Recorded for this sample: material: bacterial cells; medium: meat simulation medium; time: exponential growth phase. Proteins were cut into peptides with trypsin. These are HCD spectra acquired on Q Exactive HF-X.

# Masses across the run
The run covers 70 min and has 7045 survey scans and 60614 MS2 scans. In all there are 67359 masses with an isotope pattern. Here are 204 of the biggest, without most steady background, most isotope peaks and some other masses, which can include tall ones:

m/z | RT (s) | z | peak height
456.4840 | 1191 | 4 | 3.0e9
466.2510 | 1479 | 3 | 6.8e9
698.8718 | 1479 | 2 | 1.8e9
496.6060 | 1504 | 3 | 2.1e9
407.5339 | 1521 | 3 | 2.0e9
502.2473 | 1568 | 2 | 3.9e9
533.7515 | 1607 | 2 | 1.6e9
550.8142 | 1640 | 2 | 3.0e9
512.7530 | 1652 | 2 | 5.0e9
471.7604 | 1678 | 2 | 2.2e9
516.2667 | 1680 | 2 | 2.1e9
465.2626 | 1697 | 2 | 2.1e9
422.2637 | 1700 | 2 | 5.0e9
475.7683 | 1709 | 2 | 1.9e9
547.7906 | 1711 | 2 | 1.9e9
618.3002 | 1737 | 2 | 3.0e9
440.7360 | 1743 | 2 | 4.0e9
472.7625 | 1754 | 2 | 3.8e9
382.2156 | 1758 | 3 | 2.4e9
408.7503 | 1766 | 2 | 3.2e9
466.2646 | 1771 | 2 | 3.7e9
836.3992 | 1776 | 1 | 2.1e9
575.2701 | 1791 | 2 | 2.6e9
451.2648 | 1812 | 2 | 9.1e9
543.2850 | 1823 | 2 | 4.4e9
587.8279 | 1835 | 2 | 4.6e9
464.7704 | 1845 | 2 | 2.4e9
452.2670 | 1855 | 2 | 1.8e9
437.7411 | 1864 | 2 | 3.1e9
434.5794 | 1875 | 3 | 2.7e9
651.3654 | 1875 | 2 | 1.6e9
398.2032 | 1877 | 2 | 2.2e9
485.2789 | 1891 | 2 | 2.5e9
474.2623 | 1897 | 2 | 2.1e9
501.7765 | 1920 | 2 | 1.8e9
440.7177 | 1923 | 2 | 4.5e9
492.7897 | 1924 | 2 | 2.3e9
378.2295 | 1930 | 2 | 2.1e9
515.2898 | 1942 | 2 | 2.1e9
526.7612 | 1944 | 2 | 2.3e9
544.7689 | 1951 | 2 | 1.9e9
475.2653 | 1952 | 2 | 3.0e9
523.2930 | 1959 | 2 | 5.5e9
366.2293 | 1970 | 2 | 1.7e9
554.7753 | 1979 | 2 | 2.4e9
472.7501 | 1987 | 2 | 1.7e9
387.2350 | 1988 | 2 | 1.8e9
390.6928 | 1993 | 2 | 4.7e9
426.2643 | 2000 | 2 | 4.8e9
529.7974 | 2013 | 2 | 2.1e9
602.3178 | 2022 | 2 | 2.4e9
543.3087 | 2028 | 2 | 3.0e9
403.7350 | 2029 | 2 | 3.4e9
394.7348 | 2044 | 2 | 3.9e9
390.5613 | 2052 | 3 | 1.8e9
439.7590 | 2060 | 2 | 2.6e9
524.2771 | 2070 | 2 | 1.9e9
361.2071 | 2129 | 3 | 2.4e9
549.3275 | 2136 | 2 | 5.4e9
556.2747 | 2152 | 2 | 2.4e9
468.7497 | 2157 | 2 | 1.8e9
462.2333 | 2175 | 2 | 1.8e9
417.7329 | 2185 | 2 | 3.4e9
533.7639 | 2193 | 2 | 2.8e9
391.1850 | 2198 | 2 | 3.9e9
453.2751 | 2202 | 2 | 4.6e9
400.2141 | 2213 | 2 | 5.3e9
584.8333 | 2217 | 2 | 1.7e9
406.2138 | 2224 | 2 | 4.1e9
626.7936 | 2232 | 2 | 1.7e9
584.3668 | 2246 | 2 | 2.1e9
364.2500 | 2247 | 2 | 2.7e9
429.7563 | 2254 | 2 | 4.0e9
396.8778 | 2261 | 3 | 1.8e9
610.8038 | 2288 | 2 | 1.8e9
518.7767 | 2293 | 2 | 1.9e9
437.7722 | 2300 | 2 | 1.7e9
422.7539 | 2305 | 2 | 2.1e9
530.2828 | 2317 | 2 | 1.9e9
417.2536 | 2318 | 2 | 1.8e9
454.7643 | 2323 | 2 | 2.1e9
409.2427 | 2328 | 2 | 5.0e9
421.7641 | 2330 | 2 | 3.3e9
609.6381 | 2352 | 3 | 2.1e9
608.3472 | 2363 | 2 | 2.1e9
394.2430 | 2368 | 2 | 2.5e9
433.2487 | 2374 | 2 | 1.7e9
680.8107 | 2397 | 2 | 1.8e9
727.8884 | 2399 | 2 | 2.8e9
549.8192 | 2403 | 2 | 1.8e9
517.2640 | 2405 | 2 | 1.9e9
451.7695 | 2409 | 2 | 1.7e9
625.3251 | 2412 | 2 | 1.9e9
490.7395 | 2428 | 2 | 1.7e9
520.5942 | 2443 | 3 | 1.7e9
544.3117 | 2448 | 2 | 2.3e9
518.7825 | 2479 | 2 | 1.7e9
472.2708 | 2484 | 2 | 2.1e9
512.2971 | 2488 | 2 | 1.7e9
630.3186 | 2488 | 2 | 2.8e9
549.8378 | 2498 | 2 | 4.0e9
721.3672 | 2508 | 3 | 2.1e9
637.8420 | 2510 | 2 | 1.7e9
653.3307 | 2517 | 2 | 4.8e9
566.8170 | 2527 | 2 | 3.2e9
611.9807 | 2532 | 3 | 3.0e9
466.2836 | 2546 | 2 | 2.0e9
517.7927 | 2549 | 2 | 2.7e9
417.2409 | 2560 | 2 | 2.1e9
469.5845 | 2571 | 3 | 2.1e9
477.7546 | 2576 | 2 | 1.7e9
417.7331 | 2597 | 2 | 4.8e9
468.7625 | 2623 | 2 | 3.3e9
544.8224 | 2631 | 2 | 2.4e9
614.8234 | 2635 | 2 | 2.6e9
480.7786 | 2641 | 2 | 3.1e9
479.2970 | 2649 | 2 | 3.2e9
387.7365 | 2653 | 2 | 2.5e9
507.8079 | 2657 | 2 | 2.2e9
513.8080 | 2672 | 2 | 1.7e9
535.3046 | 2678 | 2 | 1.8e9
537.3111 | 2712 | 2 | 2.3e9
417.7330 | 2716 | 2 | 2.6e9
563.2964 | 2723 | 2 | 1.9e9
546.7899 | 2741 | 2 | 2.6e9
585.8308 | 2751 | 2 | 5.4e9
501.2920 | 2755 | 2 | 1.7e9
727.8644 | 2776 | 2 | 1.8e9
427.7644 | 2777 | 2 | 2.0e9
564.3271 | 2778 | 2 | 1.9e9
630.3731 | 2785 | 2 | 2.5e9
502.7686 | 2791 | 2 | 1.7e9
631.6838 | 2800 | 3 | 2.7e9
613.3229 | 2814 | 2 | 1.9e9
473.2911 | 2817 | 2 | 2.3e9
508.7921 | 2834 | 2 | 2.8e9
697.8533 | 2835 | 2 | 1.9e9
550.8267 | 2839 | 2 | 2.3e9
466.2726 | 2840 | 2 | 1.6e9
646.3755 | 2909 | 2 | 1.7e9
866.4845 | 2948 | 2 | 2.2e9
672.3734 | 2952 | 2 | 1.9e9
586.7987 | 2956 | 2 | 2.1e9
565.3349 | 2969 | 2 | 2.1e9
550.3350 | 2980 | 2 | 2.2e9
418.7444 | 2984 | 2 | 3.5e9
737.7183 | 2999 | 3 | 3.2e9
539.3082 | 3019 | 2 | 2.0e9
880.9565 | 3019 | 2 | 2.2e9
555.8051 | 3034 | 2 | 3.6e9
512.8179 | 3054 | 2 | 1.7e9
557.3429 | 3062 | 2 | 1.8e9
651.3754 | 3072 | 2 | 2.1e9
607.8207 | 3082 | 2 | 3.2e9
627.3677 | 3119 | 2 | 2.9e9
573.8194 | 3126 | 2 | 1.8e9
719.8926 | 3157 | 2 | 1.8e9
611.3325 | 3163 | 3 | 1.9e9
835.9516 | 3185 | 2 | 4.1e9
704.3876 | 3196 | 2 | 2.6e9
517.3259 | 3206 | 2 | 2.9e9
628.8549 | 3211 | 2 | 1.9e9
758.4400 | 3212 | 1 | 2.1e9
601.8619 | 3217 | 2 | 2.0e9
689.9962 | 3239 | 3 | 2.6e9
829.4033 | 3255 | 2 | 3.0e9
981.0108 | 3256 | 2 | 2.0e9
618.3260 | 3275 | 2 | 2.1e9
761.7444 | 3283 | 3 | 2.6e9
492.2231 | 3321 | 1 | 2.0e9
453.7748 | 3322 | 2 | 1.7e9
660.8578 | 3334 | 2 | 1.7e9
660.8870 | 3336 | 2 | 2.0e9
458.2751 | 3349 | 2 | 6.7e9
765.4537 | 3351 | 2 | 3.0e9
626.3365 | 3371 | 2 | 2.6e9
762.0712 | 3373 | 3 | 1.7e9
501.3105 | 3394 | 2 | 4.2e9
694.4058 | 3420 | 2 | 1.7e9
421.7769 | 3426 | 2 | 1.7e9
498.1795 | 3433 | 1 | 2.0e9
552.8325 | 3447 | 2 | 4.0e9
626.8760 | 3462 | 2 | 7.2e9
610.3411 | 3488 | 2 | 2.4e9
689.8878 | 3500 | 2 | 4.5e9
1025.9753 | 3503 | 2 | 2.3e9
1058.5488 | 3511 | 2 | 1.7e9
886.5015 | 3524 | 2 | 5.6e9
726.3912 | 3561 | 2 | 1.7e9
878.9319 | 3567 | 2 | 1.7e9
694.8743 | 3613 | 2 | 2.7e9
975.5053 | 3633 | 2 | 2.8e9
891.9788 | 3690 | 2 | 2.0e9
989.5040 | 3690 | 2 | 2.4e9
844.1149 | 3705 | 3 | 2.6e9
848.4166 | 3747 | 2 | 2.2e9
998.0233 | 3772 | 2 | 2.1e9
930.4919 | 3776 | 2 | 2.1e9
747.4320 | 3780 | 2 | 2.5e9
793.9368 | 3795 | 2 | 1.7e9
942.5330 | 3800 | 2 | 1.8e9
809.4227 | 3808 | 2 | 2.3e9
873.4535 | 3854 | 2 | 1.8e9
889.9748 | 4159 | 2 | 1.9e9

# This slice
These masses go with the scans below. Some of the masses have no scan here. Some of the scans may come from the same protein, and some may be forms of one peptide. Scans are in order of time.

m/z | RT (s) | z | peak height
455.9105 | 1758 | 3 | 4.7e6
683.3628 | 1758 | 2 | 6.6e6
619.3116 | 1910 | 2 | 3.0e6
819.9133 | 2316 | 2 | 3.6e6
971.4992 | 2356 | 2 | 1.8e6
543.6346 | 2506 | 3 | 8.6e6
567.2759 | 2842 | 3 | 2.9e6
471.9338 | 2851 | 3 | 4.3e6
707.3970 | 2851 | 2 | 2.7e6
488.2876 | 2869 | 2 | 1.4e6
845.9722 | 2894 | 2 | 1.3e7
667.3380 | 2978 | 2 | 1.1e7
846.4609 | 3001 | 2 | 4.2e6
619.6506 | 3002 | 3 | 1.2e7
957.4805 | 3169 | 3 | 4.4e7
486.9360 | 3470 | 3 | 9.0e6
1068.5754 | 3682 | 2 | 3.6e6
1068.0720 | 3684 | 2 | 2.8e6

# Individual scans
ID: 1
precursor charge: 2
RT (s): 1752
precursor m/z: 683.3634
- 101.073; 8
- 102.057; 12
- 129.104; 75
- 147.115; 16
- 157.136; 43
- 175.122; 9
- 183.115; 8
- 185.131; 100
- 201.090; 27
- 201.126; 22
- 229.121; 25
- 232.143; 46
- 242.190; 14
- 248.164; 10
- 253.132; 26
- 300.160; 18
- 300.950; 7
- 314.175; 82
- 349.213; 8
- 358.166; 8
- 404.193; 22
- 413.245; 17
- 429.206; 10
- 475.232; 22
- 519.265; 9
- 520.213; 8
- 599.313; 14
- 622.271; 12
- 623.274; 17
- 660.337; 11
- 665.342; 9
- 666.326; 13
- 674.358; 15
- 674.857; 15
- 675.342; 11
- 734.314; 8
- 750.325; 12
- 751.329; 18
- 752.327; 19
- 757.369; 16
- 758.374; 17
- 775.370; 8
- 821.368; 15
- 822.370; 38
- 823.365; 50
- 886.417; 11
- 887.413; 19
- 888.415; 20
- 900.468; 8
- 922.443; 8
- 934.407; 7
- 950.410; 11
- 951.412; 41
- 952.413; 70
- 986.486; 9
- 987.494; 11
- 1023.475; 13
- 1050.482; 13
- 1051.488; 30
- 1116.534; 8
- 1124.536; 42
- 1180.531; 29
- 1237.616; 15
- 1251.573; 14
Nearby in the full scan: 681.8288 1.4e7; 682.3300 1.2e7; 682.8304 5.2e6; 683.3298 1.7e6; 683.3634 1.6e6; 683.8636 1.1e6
ID: KLTTFDQEQQK [fairly confident]
Protein: ATP-binding protein (KIJ12_05355, A0A9Q3SYV5)
Fragment annotation:
| m/z | ion |
|---|---|
| 101.073 | Q immonium |
| 102.057 | E immonium |
| 129.104 | y1-H2O |
| 147.115 | y1 |
| 242.190 | b2 |
| 660.337 | y5 |
| 674.358 | parent-H2O(2+) |
| 674.857 | parent-NH3(2+) |
| 757.369 | y6-H2O |
| 775.370 | y6 |
| 922.443 | y7 |
| 1023.475 | y8 |
| 1124.536 | y9 |
| 1237.616 | y10 |
Likely also present: IAEVEAQM[Oxidation]AGDGR, charge 2, m/z 681.83; its peaks: y1 175.122, b2 185.131, y2 232.143, b3 314.175, y4 404.193, b4 413.245, y5 475.232, y6 622.271, y7 750.325, y8 821.368, y9 950.410

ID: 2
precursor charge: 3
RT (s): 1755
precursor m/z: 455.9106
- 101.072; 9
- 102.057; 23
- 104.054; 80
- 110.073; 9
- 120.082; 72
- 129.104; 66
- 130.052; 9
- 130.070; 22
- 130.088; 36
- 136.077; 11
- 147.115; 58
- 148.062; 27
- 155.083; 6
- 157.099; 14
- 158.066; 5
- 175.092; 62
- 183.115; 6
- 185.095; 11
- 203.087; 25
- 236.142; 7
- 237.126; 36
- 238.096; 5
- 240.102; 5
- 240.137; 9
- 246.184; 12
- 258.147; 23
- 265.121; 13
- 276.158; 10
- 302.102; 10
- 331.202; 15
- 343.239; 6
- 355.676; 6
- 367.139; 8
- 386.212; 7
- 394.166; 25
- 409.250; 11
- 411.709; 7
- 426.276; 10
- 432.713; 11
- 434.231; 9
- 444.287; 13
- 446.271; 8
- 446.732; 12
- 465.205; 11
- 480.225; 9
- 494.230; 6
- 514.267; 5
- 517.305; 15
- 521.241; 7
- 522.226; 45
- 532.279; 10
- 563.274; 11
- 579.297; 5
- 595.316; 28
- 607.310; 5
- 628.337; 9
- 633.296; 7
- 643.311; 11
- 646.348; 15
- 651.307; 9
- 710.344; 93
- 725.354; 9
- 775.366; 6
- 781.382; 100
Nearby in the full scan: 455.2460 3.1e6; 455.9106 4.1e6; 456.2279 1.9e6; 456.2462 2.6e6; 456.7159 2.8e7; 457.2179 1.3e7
ID: KLTTFDQEQQK [confident]
Protein: ATP-binding protein (KIJ12_05355, A0A9Q3SYV5)
Fragment annotation:
| m/z | ion |
|---|---|
| 101.072 | Q immonium |
| 102.057 | E immonium |
| 120.082 | F immonium |
| 129.104 | y1-H2O |
| 130.088 | y1-NH3 |
| 147.115 | y1 |
| 258.147 | y2-NH3 |
| 343.239 | b3 |
| 386.212 | y3-NH3 |
| 426.276 | b4-H2O |
| 444.287 | b4 |
| 465.205 | internal-TTFD |
| 514.267 | y4-H2O |
| 532.279 | y4 |
| 643.311 | y5-NH3 |
| 775.366 | y6 |
Likely also present: EAFEDATK, charge 2, m/z 455.72; its peaks: y4 434.231, y5 563.274, y6 710.344, y7 781.382

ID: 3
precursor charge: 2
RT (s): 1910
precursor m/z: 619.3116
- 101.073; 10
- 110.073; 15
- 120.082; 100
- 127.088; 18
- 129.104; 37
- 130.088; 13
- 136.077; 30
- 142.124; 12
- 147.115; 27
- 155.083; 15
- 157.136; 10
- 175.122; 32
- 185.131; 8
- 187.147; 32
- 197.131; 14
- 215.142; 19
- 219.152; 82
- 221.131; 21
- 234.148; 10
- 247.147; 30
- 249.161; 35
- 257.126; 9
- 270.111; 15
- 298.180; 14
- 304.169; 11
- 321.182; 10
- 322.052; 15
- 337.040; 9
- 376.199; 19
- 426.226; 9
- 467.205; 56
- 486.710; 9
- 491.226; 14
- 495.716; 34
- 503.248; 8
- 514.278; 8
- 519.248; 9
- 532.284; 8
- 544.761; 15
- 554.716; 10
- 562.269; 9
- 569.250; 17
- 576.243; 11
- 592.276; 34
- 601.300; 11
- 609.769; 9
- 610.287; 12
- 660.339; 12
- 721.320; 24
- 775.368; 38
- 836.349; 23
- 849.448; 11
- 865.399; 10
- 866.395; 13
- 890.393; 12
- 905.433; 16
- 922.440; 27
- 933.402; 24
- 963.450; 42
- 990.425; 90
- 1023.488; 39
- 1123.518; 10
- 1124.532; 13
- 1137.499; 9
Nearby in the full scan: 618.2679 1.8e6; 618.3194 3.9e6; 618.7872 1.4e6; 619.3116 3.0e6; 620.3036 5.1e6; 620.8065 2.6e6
Against scan 2, the neutral mass is about 128.10 Da lighter. Recurring here: scan 2's y1, y4 and y6. Moved by the same mass: that scan's b3 to 215.142 (b2 here).
ID: LTTFDQEQQK [fairly confident]
Protein: ATP-binding protein (KIJ12_05355, A0A9Q3SYV5)
Fragment annotation:
| m/z | ion |
|---|---|
| 101.073 | Q immonium |
| 120.082 | F immonium |
| 129.104 | y1-H2O |
| 130.088 | y1-NH3 |
| 147.115 | y1 |
| 187.147 | a2 |
| 197.131 | b2-H2O |
| 215.142 | b2 |
| 298.180 | b3-H2O |
| 532.284 | y4 |
| 660.339 | y5 |
| 775.368 | y6 |
| 922.440 | y7 |
| 963.450 | b8 |
| 1023.488 | y8 |
| 1124.532 | y9 |

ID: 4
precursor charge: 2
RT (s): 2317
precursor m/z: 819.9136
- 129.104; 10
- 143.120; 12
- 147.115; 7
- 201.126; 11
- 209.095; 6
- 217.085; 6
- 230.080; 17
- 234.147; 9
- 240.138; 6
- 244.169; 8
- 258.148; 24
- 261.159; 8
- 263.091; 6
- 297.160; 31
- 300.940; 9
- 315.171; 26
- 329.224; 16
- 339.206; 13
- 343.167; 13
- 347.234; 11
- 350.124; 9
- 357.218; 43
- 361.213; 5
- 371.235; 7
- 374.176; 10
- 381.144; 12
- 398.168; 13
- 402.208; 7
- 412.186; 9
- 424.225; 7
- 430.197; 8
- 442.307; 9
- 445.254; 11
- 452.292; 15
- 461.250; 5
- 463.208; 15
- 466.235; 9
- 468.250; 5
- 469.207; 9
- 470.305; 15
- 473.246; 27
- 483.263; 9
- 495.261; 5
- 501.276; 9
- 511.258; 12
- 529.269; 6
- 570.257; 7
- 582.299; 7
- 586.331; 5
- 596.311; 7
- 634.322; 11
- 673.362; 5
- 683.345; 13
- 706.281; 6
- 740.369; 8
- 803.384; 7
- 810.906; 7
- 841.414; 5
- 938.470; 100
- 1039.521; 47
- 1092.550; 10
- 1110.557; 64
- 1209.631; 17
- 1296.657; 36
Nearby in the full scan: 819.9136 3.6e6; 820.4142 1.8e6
ID: GDGISVATPTGSTAYNK [confident]
Protein: NAD kinase (nadK, A0A9Q3SW07)
Fragment annotation:
| m/z | ion |
|---|---|
| 129.104 | y1-H2O |
| 147.115 | y1 |
| 201.126 | internal-IS |
| 230.080 | b3 |
| 240.138 | internal-GIS-H2O |
| 258.148 | internal-GIS |
| 261.159 | y2 |
| 315.171 | a4 |
| 343.167 | b4 |
| 357.218 | internal-GISV |
| 371.235 | internal-ISVA |
| 412.186 | b5-H2O |
| 424.225 | y3 |
| 430.197 | b5 |
| 495.261 | y4 |
| 501.276 | a6 |
| 511.258 | b6-H2O |
| 529.269 | b6 |
| 582.299 | b7-H2O |
| 596.311 | y5 |
| 683.345 | y6 |
| 740.369 | y7 |
| 810.906 | parent-H2O(2+) |
| 841.414 | y8 |
| 938.470 | y9 |
| 1039.521 | y10 |
| 1092.550 | y11-H2O |
| 1110.557 | y11 |
| 1209.631 | y12 |
| 1296.657 | y13 |

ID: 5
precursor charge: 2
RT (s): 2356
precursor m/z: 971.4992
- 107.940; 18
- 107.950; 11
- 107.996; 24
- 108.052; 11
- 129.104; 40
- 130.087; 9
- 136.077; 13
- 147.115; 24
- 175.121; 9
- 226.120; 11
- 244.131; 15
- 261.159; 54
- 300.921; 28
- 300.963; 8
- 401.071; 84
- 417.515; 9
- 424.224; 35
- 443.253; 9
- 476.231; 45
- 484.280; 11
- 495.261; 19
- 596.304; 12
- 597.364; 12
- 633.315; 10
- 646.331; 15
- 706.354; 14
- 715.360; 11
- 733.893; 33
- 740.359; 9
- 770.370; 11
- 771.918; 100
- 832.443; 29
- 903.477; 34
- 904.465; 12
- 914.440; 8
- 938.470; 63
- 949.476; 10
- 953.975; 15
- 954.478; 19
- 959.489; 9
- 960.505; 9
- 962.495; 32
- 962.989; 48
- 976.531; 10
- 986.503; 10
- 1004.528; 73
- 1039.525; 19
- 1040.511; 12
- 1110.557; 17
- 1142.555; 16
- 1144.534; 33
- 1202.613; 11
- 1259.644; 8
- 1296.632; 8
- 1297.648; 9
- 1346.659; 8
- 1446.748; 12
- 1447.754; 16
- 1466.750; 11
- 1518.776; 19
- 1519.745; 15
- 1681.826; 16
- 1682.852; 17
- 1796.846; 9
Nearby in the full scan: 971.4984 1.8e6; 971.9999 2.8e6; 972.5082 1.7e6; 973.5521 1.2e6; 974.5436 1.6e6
Relative to scan 4, this peptide measures about 303.17 Da heavier. The peaks in common include that scan's y3, y4, y5, y7, y9, y10, y11 and y13. Shifted by that mass: that scan's b4 to 646.331 (b6 here), b6 to 832.443 (b8 here).
ID: FRGDGISVATPTGSTAYNK [confident]
Protein: NAD kinase (nadK, A0A9Q3SW07)
Fragment annotation:
| m/z | ion |
|---|---|
| 129.104 | y1-H2O |
| 130.087 | y1-NH3 |
| 136.077 | Y immonium |
| 147.115 | y1 |
| 244.131 | y2-NH3 |
| 261.159 | y2 |
| 424.224 | y3 |
| 476.231 | b4 |
| 495.261 | y4 |
| 596.304 | y5 |
| 646.331 | b6 |
| 715.360 | b7-H2O |
| 733.893 | y15(2+) |
| 740.359 | y7 |
| 832.443 | b8 |
| 903.477 | b9 |
| 938.470 | y9 |
| 962.495 | parent-H2O(2+) |
| 962.989 | parent-NH3(2+) |
| 976.531 | a10 |
| 986.503 | b10-H2O |
| 1004.528 | b10 |
| 1039.525 | y10 |
| 1110.557 | y11 |
| 1202.613 | b12 |
| 1259.644 | b13 |
| 1296.632 | y13 |
| 1346.659 | b14 |
| 1447.754 | b15 |
| 1466.750 | y15 |
| 1518.776 | b16 |
| 1681.826 | b17 |

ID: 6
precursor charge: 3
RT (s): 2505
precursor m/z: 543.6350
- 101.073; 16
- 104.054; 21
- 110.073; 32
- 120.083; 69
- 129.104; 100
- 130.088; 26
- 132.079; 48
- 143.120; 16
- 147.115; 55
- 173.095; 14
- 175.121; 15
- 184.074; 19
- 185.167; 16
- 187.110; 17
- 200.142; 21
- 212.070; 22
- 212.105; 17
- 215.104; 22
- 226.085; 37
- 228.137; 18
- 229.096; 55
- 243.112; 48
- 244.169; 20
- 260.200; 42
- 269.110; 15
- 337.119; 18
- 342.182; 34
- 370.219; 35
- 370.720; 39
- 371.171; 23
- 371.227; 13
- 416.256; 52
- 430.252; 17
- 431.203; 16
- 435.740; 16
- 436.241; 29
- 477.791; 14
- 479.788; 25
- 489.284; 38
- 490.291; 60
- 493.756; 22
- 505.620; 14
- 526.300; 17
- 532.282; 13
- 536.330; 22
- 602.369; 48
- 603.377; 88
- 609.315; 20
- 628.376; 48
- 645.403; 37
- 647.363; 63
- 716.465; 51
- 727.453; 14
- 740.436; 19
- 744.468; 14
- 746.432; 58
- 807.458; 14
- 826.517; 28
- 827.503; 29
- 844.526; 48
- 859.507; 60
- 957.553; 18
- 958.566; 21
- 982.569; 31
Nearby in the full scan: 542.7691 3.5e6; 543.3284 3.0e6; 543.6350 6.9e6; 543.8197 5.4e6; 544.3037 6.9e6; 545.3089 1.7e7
ID: NPNTMLVDVTKPATK [confident]
Protein: ATP-binding protein (KIJ12_05355, A0A9Q3SYV5)
Fragment annotation:
| m/z | ion |
|---|---|
| 104.054 | M immonium |
| 129.104 | y1-H2O |
| 130.088 | y1-NH3 |
| 147.115 | y1 |
| 212.105 | b2 |
| 416.256 | y4 |
| 430.252 | y8(2+) |
| 479.788 | y9(2+) |
| 505.620 | y14(3+) |
| 536.330 | y10(2+) |
| 628.376 | y6-NH3 |
| 645.403 | y6 |
| 744.468 | y7 |
| 859.507 | y8 |
| 958.566 | y9 |

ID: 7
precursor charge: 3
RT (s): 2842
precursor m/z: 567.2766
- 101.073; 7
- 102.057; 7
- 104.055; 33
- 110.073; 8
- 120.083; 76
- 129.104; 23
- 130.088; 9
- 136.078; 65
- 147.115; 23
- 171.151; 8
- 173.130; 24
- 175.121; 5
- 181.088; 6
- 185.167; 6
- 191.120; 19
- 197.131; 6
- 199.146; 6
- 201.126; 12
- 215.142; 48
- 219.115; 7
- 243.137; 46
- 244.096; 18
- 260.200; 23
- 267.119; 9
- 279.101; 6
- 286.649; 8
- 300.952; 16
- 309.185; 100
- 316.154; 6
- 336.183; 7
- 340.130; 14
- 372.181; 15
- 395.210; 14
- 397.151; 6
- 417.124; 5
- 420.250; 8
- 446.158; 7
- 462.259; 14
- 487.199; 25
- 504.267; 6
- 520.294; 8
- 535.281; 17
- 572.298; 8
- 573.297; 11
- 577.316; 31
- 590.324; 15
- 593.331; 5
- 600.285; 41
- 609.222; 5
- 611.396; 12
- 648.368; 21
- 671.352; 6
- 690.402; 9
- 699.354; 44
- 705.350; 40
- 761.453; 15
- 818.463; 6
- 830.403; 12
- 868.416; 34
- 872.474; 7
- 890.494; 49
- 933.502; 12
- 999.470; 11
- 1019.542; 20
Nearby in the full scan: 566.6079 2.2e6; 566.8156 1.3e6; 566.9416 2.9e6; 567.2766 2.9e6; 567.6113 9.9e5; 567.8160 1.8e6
ID: SDHFLVMYDQSDIK as its M+2 isotope [confident]
Protein: NAD kinase (nadK, A0A9Q3SW07)
Fragment annotation:
| m/z | ion |
|---|---|
| 101.073 | Q immonium |
| 104.055 | M immonium |
| 110.073 | H immonium |
| 120.083 | F immonium |
| 129.104 | y1-H2O |
| 130.088 | y1-NH3 |
| 136.078 | Y immonium |
| 147.115 | y1 |
| 244.096 | internal-DQ |
| 260.200 | y2 |
| 279.101 | internal-YD |
| 316.154 | internal-SDI |
| 340.130 | b3 |
| 446.158 | internal-DQSD |
| 462.259 | y4 |
| 487.199 | b4 |
| 573.297 | y5-NH3 |
| 590.324 | y5 |
| 600.285 | b5 |
| 699.354 | b6 |
| 705.350 | y6 |
| 830.403 | b7 |
| 868.416 | y7 |
| 999.470 | y8 |

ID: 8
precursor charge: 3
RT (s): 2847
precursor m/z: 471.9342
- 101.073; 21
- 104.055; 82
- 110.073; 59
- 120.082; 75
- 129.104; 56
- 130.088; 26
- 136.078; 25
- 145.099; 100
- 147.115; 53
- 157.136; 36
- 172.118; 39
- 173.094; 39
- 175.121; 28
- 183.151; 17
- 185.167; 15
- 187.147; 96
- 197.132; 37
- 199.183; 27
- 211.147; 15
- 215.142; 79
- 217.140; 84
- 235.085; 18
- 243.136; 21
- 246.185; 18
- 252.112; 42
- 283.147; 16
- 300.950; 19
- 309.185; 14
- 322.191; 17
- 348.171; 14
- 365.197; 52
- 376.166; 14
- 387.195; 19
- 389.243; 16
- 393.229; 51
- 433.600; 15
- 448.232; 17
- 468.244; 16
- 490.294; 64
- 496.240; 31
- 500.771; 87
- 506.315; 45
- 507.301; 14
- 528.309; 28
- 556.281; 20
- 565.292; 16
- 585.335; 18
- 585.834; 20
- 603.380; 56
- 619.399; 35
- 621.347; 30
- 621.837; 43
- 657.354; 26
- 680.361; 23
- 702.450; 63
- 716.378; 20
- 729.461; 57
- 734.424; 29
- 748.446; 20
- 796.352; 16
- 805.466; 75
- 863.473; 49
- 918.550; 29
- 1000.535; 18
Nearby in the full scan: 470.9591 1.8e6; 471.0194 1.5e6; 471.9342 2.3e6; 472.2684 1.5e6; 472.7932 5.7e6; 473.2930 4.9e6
ID: MINHIALNNFVK [confident]
Protein: ATP-binding protein (KIJ12_05355, A0A9Q3SYV5)
Fragment annotation:
| m/z | ion |
|---|---|
| 104.055 | M immonium |
| 110.073 | H immonium |
| 120.082 | F immonium |
| 129.104 | y1-H2O |
| 130.088 | y1-NH3 |
| 147.115 | y1 |
| 197.132 | y3(2+) |
| 217.140 | a2 |
| 246.185 | y2 |
| 322.191 | internal-HIA |
| 365.197 | internal-INH |
| 376.166 | internal-NNF |
| 468.244 | a4 |
| 496.240 | b4 |
| 507.301 | y4 |
| 528.309 | y9(2+) |
| 585.335 | y10(2+) |
| 585.834 | y10(2+)+i |
| 621.347 | y5 |
| 680.361 | b6 |
| 734.424 | y6 |
| 805.466 | y7 |
| 918.550 | y8 |

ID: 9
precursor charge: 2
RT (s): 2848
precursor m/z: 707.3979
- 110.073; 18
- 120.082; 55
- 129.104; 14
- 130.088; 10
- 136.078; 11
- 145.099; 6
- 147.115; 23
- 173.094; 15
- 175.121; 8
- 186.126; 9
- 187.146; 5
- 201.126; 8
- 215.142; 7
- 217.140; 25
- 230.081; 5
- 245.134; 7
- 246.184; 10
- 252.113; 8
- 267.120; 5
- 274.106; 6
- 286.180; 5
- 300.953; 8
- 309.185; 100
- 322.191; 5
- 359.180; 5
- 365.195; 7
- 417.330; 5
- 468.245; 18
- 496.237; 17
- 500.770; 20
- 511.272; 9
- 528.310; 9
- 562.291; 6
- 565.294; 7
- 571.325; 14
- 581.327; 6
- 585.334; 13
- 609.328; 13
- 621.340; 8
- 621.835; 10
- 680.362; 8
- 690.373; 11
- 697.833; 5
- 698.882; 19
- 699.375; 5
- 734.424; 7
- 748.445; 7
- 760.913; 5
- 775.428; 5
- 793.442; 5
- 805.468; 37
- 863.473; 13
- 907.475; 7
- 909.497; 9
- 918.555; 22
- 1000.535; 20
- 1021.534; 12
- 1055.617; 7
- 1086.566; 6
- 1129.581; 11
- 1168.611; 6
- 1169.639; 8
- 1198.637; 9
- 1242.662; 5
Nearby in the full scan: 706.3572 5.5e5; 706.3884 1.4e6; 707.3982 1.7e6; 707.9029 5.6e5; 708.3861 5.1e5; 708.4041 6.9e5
The same neutral mass as scan 8, in a different charge state and at about the same time. The peaks in common include that scan's y1, y2, y5, y6, y7, y8, y9(2+) and y10(2+).
ID: MINHIALNNFVK [confident]
Protein: ATP-binding protein (KIJ12_05355, A0A9Q3SYV5)
Fragment annotation:
| m/z | ion |
|---|---|
| 110.073 | H immonium |
| 120.082 | F immonium |
| 129.104 | y1-H2O |
| 130.088 | y1-NH3 |
| 147.115 | y1 |
| 217.140 | a2 |
| 245.134 | b2 |
| 246.184 | y2 |
| 252.113 | internal-NH |
| 359.180 | b3 |
| 365.195 | internal-INH |
| 468.245 | a4 |
| 496.237 | b4 |
| 511.272 | b9(2+) |
| 528.310 | y9(2+) |
| 581.327 | a5 |
| 585.334 | y10(2+) |
| 609.328 | b5 |
| 621.340 | y5 |
| 680.362 | b6 |
| 698.882 | parent-NH3(2+) |
| 734.424 | y6 |
| 775.428 | b7-H2O |
| 793.442 | b7 |
| 805.468 | y7 |
| 907.475 | b8 |
| 918.555 | y8 |
| 1021.534 | b9 |
| 1055.617 | y9 |
| 1168.611 | b10 |
| 1169.639 | y10 |
Likely also present: TAIEHDELLAFR, charge 2, m/z 707.88; its peaks: b2 173.094, y1 175.121, b3 286.180, y2 322.191, y6 748.445, y7 863.473, y8 1000.535, y9 1129.581, y10 1242.662

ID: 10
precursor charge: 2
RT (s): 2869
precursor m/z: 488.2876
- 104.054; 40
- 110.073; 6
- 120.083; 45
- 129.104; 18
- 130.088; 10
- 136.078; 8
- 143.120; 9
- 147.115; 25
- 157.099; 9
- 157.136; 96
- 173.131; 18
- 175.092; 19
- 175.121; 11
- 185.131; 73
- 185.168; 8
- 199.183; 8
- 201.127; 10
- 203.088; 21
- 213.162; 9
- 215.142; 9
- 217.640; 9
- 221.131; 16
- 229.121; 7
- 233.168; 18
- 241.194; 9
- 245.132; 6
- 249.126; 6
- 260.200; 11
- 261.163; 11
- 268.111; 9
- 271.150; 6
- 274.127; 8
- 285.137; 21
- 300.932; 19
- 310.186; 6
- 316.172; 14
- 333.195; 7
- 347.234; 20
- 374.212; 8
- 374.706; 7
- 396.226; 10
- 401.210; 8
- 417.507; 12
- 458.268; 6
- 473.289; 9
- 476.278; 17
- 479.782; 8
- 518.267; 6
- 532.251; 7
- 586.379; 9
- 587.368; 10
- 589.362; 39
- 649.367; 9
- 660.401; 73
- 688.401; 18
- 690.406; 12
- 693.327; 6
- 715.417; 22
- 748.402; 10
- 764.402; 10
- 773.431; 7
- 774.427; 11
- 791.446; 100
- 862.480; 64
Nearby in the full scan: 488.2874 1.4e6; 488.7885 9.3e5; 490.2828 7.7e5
ID: LAMAIESLK [confident]
Protein: ATP-binding protein (KIJ12_05355, A0A9Q3SYV5)
Fragment annotation:
| m/z | ion |
|---|---|
| 104.054 | M immonium |
| 129.104 | y1-H2O |
| 130.088 | y1-NH3 |
| 147.115 | y1 |
| 157.136 | a2 |
| 173.131 | internal-SL-CO |
| 175.092 | internal-AM-CO |
| 185.131 | b2 |
| 201.127 | internal-SL |
| 203.088 | internal-AM |
| 260.200 | y2 |
| 274.127 | internal-AMA |
| 316.172 | b3 |
| 347.234 | y3 |
| 396.226 | y7(2+) |
| 401.210 | internal-AIES |
| 458.268 | y4-H2O |
| 476.278 | y4 |
| 589.362 | y5 |
| 660.401 | y6 |
| 773.431 | y7-H2O |
| 774.427 | y7-NH3 |
| 791.446 | y7 |
| 862.480 | y8 |

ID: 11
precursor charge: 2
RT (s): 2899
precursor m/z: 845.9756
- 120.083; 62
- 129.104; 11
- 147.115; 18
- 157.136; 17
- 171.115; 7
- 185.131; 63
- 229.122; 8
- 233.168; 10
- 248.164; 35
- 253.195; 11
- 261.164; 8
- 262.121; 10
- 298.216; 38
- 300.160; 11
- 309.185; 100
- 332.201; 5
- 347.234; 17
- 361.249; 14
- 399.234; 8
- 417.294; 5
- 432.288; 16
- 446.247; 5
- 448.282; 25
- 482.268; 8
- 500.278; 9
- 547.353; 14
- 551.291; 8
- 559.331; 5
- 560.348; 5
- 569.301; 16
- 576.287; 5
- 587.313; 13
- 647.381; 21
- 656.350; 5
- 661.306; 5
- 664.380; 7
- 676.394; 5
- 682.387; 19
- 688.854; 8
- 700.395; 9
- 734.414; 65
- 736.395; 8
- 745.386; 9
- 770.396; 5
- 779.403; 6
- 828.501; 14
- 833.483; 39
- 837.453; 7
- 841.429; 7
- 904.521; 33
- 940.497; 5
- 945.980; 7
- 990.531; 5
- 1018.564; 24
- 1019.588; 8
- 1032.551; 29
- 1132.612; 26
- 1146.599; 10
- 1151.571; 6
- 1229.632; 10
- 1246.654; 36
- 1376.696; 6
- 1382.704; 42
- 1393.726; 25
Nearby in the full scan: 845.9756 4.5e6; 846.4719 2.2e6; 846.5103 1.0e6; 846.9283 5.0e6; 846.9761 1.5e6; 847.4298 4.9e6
ID: IAIFNNNAVSSQAITK [confident]
Protein: NAD kinase (nadK, A0A9Q3SW07)
Fragment annotation:
| m/z | ion |
|---|---|
| 120.083 | F immonium |
| 129.104 | y1-H2O |
| 147.115 | y1 |
| 157.136 | a2 |
| 171.115 | internal-AV |
| 185.131 | b2 |
| 233.168 | internal-IF-CO |
| 248.164 | y2 |
| 261.164 | internal-IF |
| 262.121 | internal-FN |
| 298.216 | b3 |
| 332.201 | internal-AIF |
| 361.249 | y3 |
| 432.288 | y4 |
| 446.247 | internal-AIFN |
| 559.331 | b5 |
| 560.348 | y5 |
| 647.381 | y6 |
| 656.350 | b6-NH3 |
| 688.854 | y13-NH3(2+) |
| 734.414 | y7 |
| 770.396 | b7-NH3 |
| 833.483 | y8 |
| 837.453 | parent-NH3(2+) |
| 841.429 | b8-NH3 |
| 904.521 | y9 |
| 940.497 | b9-NH3 |
| 1018.564 | y10 |
| 1132.612 | y11 |
| 1229.632 | y12-NH3 |
| 1246.654 | y12 |
| 1376.696 | y13-NH3 |
| 1393.726 | y13 |

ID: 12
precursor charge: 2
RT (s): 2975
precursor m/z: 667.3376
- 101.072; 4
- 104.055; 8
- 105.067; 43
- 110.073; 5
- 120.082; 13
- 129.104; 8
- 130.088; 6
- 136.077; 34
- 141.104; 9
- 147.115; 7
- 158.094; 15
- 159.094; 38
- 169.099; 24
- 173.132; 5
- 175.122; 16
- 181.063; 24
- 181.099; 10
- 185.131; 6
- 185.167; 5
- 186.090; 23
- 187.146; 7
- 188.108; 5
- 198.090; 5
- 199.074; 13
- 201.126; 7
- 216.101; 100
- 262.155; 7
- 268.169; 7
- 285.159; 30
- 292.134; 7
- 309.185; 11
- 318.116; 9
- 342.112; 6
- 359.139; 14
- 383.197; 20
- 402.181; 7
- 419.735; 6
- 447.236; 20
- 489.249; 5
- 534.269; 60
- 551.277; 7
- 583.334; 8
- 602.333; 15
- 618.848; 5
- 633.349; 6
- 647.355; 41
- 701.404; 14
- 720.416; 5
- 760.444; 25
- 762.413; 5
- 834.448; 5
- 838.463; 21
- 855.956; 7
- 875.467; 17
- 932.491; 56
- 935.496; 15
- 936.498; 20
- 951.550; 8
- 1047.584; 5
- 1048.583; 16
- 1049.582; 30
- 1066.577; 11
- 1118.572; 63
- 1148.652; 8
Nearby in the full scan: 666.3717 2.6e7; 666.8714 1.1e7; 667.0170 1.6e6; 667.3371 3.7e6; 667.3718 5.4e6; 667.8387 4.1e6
ID: SQWGDLLSGQSR [confident]
Protein: ATP-binding protein (KIJ12_05355, A0A9Q3SYV5)
Fragment annotation:
| m/z | ion |
|---|---|
| 101.072 | Q immonium |
| 158.094 | y1-NH3 |
| 159.094 | W immonium |
| 173.132 | internal-LS-CO |
| 175.122 | y1 |
| 186.090 | internal-GQ |
| 188.108 | a2 |
| 198.090 | b2-H2O |
| 199.074 | b2-NH3 |
| 201.126 | internal-LS |
| 216.101 | b2 |
| 262.155 | y2 |
| 359.139 | internal-WGD |
| 402.181 | b3 |
| 447.236 | y4 |
| 534.269 | y5 |
| 551.277 | y10-NH3(2+) |
| 647.355 | y6 |
| 760.444 | y7 |
| 875.467 | y8 |
| 932.491 | y9 |
| 1118.572 | y10 |

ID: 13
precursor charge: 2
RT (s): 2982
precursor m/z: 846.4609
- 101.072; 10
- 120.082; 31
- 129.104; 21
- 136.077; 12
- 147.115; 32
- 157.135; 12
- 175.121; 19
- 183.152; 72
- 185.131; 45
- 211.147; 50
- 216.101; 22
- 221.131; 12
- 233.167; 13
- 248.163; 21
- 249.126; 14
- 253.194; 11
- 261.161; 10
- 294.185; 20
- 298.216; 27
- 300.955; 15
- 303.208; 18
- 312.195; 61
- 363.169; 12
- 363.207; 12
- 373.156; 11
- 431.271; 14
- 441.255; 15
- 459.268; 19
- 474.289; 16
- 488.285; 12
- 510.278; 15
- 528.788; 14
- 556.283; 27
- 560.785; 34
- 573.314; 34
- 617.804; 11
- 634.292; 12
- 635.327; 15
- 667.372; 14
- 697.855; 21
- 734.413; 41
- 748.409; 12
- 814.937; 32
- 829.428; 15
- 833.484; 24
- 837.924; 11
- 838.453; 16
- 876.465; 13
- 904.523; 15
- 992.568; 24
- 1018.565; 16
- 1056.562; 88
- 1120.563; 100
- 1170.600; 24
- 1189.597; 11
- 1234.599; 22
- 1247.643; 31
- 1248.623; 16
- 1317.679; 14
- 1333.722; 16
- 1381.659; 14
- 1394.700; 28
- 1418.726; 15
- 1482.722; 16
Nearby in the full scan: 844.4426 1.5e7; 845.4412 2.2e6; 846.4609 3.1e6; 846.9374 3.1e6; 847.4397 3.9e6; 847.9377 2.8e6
ID: IAIFNNDAVSSQAITK [confident]
Protein: NAD kinase (nadK, A0A9Q3SW07) (or a close relative)
Fragment annotation:
| m/z | ion |
|---|---|
| 101.072 | Q immonium |
| 120.082 | F immonium |
| 129.104 | y1-H2O |
| 147.115 | y1 |
| 157.135 | a2 |
| 185.131 | b2 |
| 248.163 | y2 |
| 298.216 | b3 |
| 510.278 | y10(2+) |
| 697.855 | y13(2+) |
| 734.413 | y7 |
| 833.484 | y8 |
| 904.523 | y9 |
| 1247.643 | y12 |
| 1394.700 | y13 |

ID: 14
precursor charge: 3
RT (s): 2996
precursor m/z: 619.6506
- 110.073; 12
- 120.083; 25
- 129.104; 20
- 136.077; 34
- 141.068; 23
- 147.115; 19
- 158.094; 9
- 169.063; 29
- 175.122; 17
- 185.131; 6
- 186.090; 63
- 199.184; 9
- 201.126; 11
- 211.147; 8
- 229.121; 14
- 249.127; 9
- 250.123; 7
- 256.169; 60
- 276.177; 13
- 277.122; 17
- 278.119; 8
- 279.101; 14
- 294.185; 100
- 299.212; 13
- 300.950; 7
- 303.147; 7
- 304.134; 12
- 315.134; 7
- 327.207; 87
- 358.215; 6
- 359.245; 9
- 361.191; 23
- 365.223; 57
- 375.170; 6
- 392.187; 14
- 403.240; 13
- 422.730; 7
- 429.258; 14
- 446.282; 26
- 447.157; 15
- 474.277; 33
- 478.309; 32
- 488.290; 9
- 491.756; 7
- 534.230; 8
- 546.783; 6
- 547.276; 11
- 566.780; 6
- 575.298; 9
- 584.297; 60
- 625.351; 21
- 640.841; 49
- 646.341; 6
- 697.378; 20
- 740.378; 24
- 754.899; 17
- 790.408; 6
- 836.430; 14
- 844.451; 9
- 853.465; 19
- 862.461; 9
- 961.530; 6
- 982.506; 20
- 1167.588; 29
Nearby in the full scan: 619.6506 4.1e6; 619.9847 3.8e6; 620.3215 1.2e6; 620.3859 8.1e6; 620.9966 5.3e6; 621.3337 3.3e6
ID: ANYDLLGQEIDHEAIR [confident]
Protein: ATP-binding protein (KIJ12_05355, A0A9Q3SYV5)
Fragment annotation:
| m/z | ion |
|---|---|
| 110.073 | H immonium |
| 136.077 | Y immonium |
| 158.094 | a2 |
| 169.063 | b2-NH3 |
| 175.122 | y1 |
| 186.090 | b2 |
| 315.134 | internal-GQE |
| 359.245 | y3 |
| 392.187 | internal-YDL |
| 447.157 | b4-NH3 |
| 488.290 | y4 |
| 491.756 | y8(2+) |
| 546.783 | y9-H2O(2+) |
| 547.276 | y9-NH3(2+) |
| 575.298 | y10-H2O(2+) |
| 584.297 | y10(2+) |
| 625.351 | y5 |
| 640.841 | y11(2+) |
| 697.378 | y12(2+) |
| 740.378 | y6 |
| 754.899 | y13(2+) |
| 836.430 | y14(2+) |
| 853.465 | y7 |
| 982.506 | y8 |
| 1167.588 | y10 |

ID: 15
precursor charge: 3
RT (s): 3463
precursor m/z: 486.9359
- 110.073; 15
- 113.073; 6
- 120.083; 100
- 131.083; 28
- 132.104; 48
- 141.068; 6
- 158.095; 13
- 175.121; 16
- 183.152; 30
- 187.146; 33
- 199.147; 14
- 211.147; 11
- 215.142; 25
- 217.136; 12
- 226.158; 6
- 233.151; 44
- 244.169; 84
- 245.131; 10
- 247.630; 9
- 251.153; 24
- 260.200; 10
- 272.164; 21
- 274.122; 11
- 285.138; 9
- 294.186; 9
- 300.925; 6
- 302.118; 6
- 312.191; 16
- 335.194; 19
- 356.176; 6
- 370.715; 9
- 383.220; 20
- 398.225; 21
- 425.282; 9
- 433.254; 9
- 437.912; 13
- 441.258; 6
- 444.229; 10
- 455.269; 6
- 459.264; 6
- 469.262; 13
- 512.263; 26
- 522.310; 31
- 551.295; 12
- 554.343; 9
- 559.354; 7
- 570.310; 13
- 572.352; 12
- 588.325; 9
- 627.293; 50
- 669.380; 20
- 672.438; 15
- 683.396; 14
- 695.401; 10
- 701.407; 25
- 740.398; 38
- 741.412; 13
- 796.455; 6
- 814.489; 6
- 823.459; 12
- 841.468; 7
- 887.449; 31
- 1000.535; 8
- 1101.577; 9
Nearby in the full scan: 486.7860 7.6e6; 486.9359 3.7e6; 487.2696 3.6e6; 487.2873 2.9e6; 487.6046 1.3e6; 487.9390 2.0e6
ID: FPITIFLDEAHR [confident]
Protein: ATP-binding protein (KIJ12_05355, A0A9Q3SYV5)
Fragment annotation:
| m/z | ion |
|---|---|
| 110.073 | H immonium |
| 120.083 | F immonium |
| 158.095 | y1-NH3 |
| 175.121 | y1 |
| 217.136 | a2 |
| 245.131 | b2 |
| 247.630 | y4-H2O(2+) |
| 383.220 | y3 |
| 425.282 | internal-PITI |
| 437.912 | y11(3+) |
| 441.258 | b4-H2O |
| 444.229 | y7(2+) |
| 459.264 | b4 |
| 512.263 | y4 |
| 551.295 | y9(2+) |
| 554.343 | b5-H2O |
| 572.352 | b5 |
| 627.293 | y5 |
| 701.407 | b6-H2O |
| 814.489 | b7-H2O |
| 887.449 | y7 |
| 1000.535 | y8 |
| 1101.577 | y9 |

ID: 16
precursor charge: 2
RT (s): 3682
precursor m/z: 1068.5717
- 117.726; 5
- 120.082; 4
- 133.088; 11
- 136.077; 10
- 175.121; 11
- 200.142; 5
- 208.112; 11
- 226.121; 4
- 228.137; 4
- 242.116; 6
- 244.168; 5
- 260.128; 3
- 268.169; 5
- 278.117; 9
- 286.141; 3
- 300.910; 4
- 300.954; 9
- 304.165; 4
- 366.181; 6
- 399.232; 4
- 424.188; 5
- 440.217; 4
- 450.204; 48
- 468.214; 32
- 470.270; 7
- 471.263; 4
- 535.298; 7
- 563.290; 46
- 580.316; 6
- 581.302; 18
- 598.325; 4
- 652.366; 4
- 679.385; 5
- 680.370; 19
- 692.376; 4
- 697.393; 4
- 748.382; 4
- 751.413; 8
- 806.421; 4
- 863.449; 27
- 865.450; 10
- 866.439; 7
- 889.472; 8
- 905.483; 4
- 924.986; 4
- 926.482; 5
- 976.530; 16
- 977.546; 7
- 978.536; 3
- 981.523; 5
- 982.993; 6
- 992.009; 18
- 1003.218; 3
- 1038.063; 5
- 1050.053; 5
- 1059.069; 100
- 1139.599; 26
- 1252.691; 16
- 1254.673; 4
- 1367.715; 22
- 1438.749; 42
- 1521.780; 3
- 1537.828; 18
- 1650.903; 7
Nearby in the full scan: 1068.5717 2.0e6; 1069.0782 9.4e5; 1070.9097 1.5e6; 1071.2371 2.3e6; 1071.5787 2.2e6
ID: QPTGTLVADIYLGNQIFER as its M+1 isotope [fairly confident]
Protein: NAD kinase (nadK, A0A9Q3SW07)
Fragment annotation:
| m/z | ion |
|---|---|
| 120.082 | F immonium |
| 136.077 | Y immonium |
| 175.121 | y1 |
| 208.112 | b2-H2O |
| 226.121 | b2 |
| 242.116 | internal-TGT-H2O |
| 260.128 | internal-TGT |
| 286.141 | internal-VAD |
| 304.165 | y2 |
| 366.181 | b4-H2O |
| 399.232 | internal-LVAD |
| 468.214 | b5-NH3 |
| 470.270 | internal-PTGTL |
| 580.316 | b6-H2O |
| 581.302 | b6-NH3 |
| 598.325 | b6 |
| 679.385 | b7-H2O |
| 680.370 | b7-NH3 |
| 692.376 | y5 |
| 697.393 | b7 |
| 751.413 | b8-NH3 |
| 806.421 | y6 |
| 863.449 | y7 |
| 865.450 | b9-H2O |
| 866.439 | b9-NH3 |
| 976.530 | y8 |
| 978.536 | b10-H2O |
| 1059.069 | parent-H2O(2+) |
| 1139.599 | y9 |
| 1252.691 | y10 |
| 1254.673 | b12-H2O |
| 1367.715 | y11 |
| 1438.749 | y12 |
| 1537.828 | y13 |
| 1650.903 | y14 |

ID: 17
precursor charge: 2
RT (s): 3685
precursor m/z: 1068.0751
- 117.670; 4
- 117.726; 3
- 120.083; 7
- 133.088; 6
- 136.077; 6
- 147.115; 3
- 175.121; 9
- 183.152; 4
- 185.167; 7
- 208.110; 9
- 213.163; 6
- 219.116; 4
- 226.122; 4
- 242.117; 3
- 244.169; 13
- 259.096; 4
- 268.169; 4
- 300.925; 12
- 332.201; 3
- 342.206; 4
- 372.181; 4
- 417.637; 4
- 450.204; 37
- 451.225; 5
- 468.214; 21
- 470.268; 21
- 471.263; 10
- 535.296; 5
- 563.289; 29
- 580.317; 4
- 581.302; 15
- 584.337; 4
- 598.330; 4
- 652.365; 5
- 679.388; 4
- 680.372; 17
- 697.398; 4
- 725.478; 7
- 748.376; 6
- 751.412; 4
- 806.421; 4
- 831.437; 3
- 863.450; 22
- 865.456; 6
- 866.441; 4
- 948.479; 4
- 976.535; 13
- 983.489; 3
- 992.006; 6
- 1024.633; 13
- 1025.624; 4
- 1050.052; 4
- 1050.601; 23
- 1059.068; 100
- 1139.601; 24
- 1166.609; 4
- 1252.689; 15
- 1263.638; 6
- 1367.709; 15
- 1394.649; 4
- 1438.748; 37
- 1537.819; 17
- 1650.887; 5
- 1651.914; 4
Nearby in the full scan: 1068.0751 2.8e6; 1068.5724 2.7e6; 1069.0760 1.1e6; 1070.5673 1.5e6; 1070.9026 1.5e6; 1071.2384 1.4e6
ID: QPTGTLVADIYLGNQIFER [confident]
Protein: NAD kinase (nadK, A0A9Q3SW07)
Fragment annotation:
| m/z | ion |
|---|---|
| 120.083 | F immonium |
| 136.077 | Y immonium |
| 175.121 | y1 |
| 185.167 | internal-LV-CO |
| 208.110 | b2-H2O |
| 213.163 | internal-LV |
| 226.122 | b2 |
| 468.214 | b5-NH3 |
| 470.268 | internal-PTGTL |
| 580.317 | b6-H2O |
| 581.302 | b6-NH3 |
| 598.330 | b6 |
| 679.388 | b7-H2O |
| 680.372 | b7-NH3 |
| 697.398 | b7 |
| 751.412 | b8-NH3 |
| 806.421 | y6 |
| 863.450 | y7 |
| 865.456 | b9-H2O |
| 866.441 | b9-NH3 |
| 976.535 | y8 |
| 1059.068 | parent-H2O(2+) |
| 1139.601 | y9 |
| 1252.689 | y10 |
| 1367.709 | y11 |
| 1438.748 | y12 |
| 1537.819 | y13 |
| 1650.887 | y14 |

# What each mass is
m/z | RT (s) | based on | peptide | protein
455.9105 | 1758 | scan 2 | KLTTFDQEQQK | ATP-binding protein (A0A9Q3SYV5)
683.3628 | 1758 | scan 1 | KLTTFDQEQQK | ATP-binding protein (A0A9Q3SYV5)
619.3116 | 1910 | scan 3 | LTTFDQEQQK | ATP-binding protein (A0A9Q3SYV5)
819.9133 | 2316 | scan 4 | GDGISVATPTGSTAYNK | nadK
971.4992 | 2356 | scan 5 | FRGDGISVATPTGSTAYNK | nadK
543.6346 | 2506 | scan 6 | NPNTMLVDVTKPATK | ATP-binding protein (A0A9Q3SYV5)
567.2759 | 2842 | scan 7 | SDHFLVMYDQSDIK as its M+2 isotope | nadK
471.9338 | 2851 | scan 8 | MINHIALNNFVK | ATP-binding protein (A0A9Q3SYV5)
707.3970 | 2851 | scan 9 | MINHIALNNFVK | ATP-binding protein (A0A9Q3SYV5)
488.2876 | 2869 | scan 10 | LAMAIESLK | ATP-binding protein (A0A9Q3SYV5)
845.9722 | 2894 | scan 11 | IAIFNNNAVSSQAITK | nadK
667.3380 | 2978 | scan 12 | SQWGDLLSGQSR | ATP-binding protein (A0A9Q3SYV5)
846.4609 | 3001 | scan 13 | IAIFNNDAVSSQAITK | nadK (or a close relative)
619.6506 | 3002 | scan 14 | ANYDLLGQEIDHEAIR | ATP-binding protein (A0A9Q3SYV5)
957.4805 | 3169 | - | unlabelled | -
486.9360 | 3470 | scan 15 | FPITIFLDEAHR | ATP-binding protein (A0A9Q3SYV5)
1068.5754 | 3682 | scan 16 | QPTGTLVADIYLGNQIFER as its M+1 isotope | nadK
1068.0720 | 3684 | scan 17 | QPTGTLVADIYLGNQIFER | nadK

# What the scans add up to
- Scans 1, 2, 3, 6, 8, 9, 10, 12, 14 and 15: 8 peptides of ATP-binding protein (KIJ12_05355, A0A9Q3SYV5). These scans cover residues 1-12, 111-119, 137-147, 177-204, 283-294 and 381-395 of its 404 residues.
- Scans 4, 5, 7, 11, 13, 16 and 17: 6 peptides of NAD kinase (nadK, A0A9Q3SW07). These scans cover residues 3-18, 127-164 and 212-225 of its 264 residues. 1 of the peptides could also come from a close relative.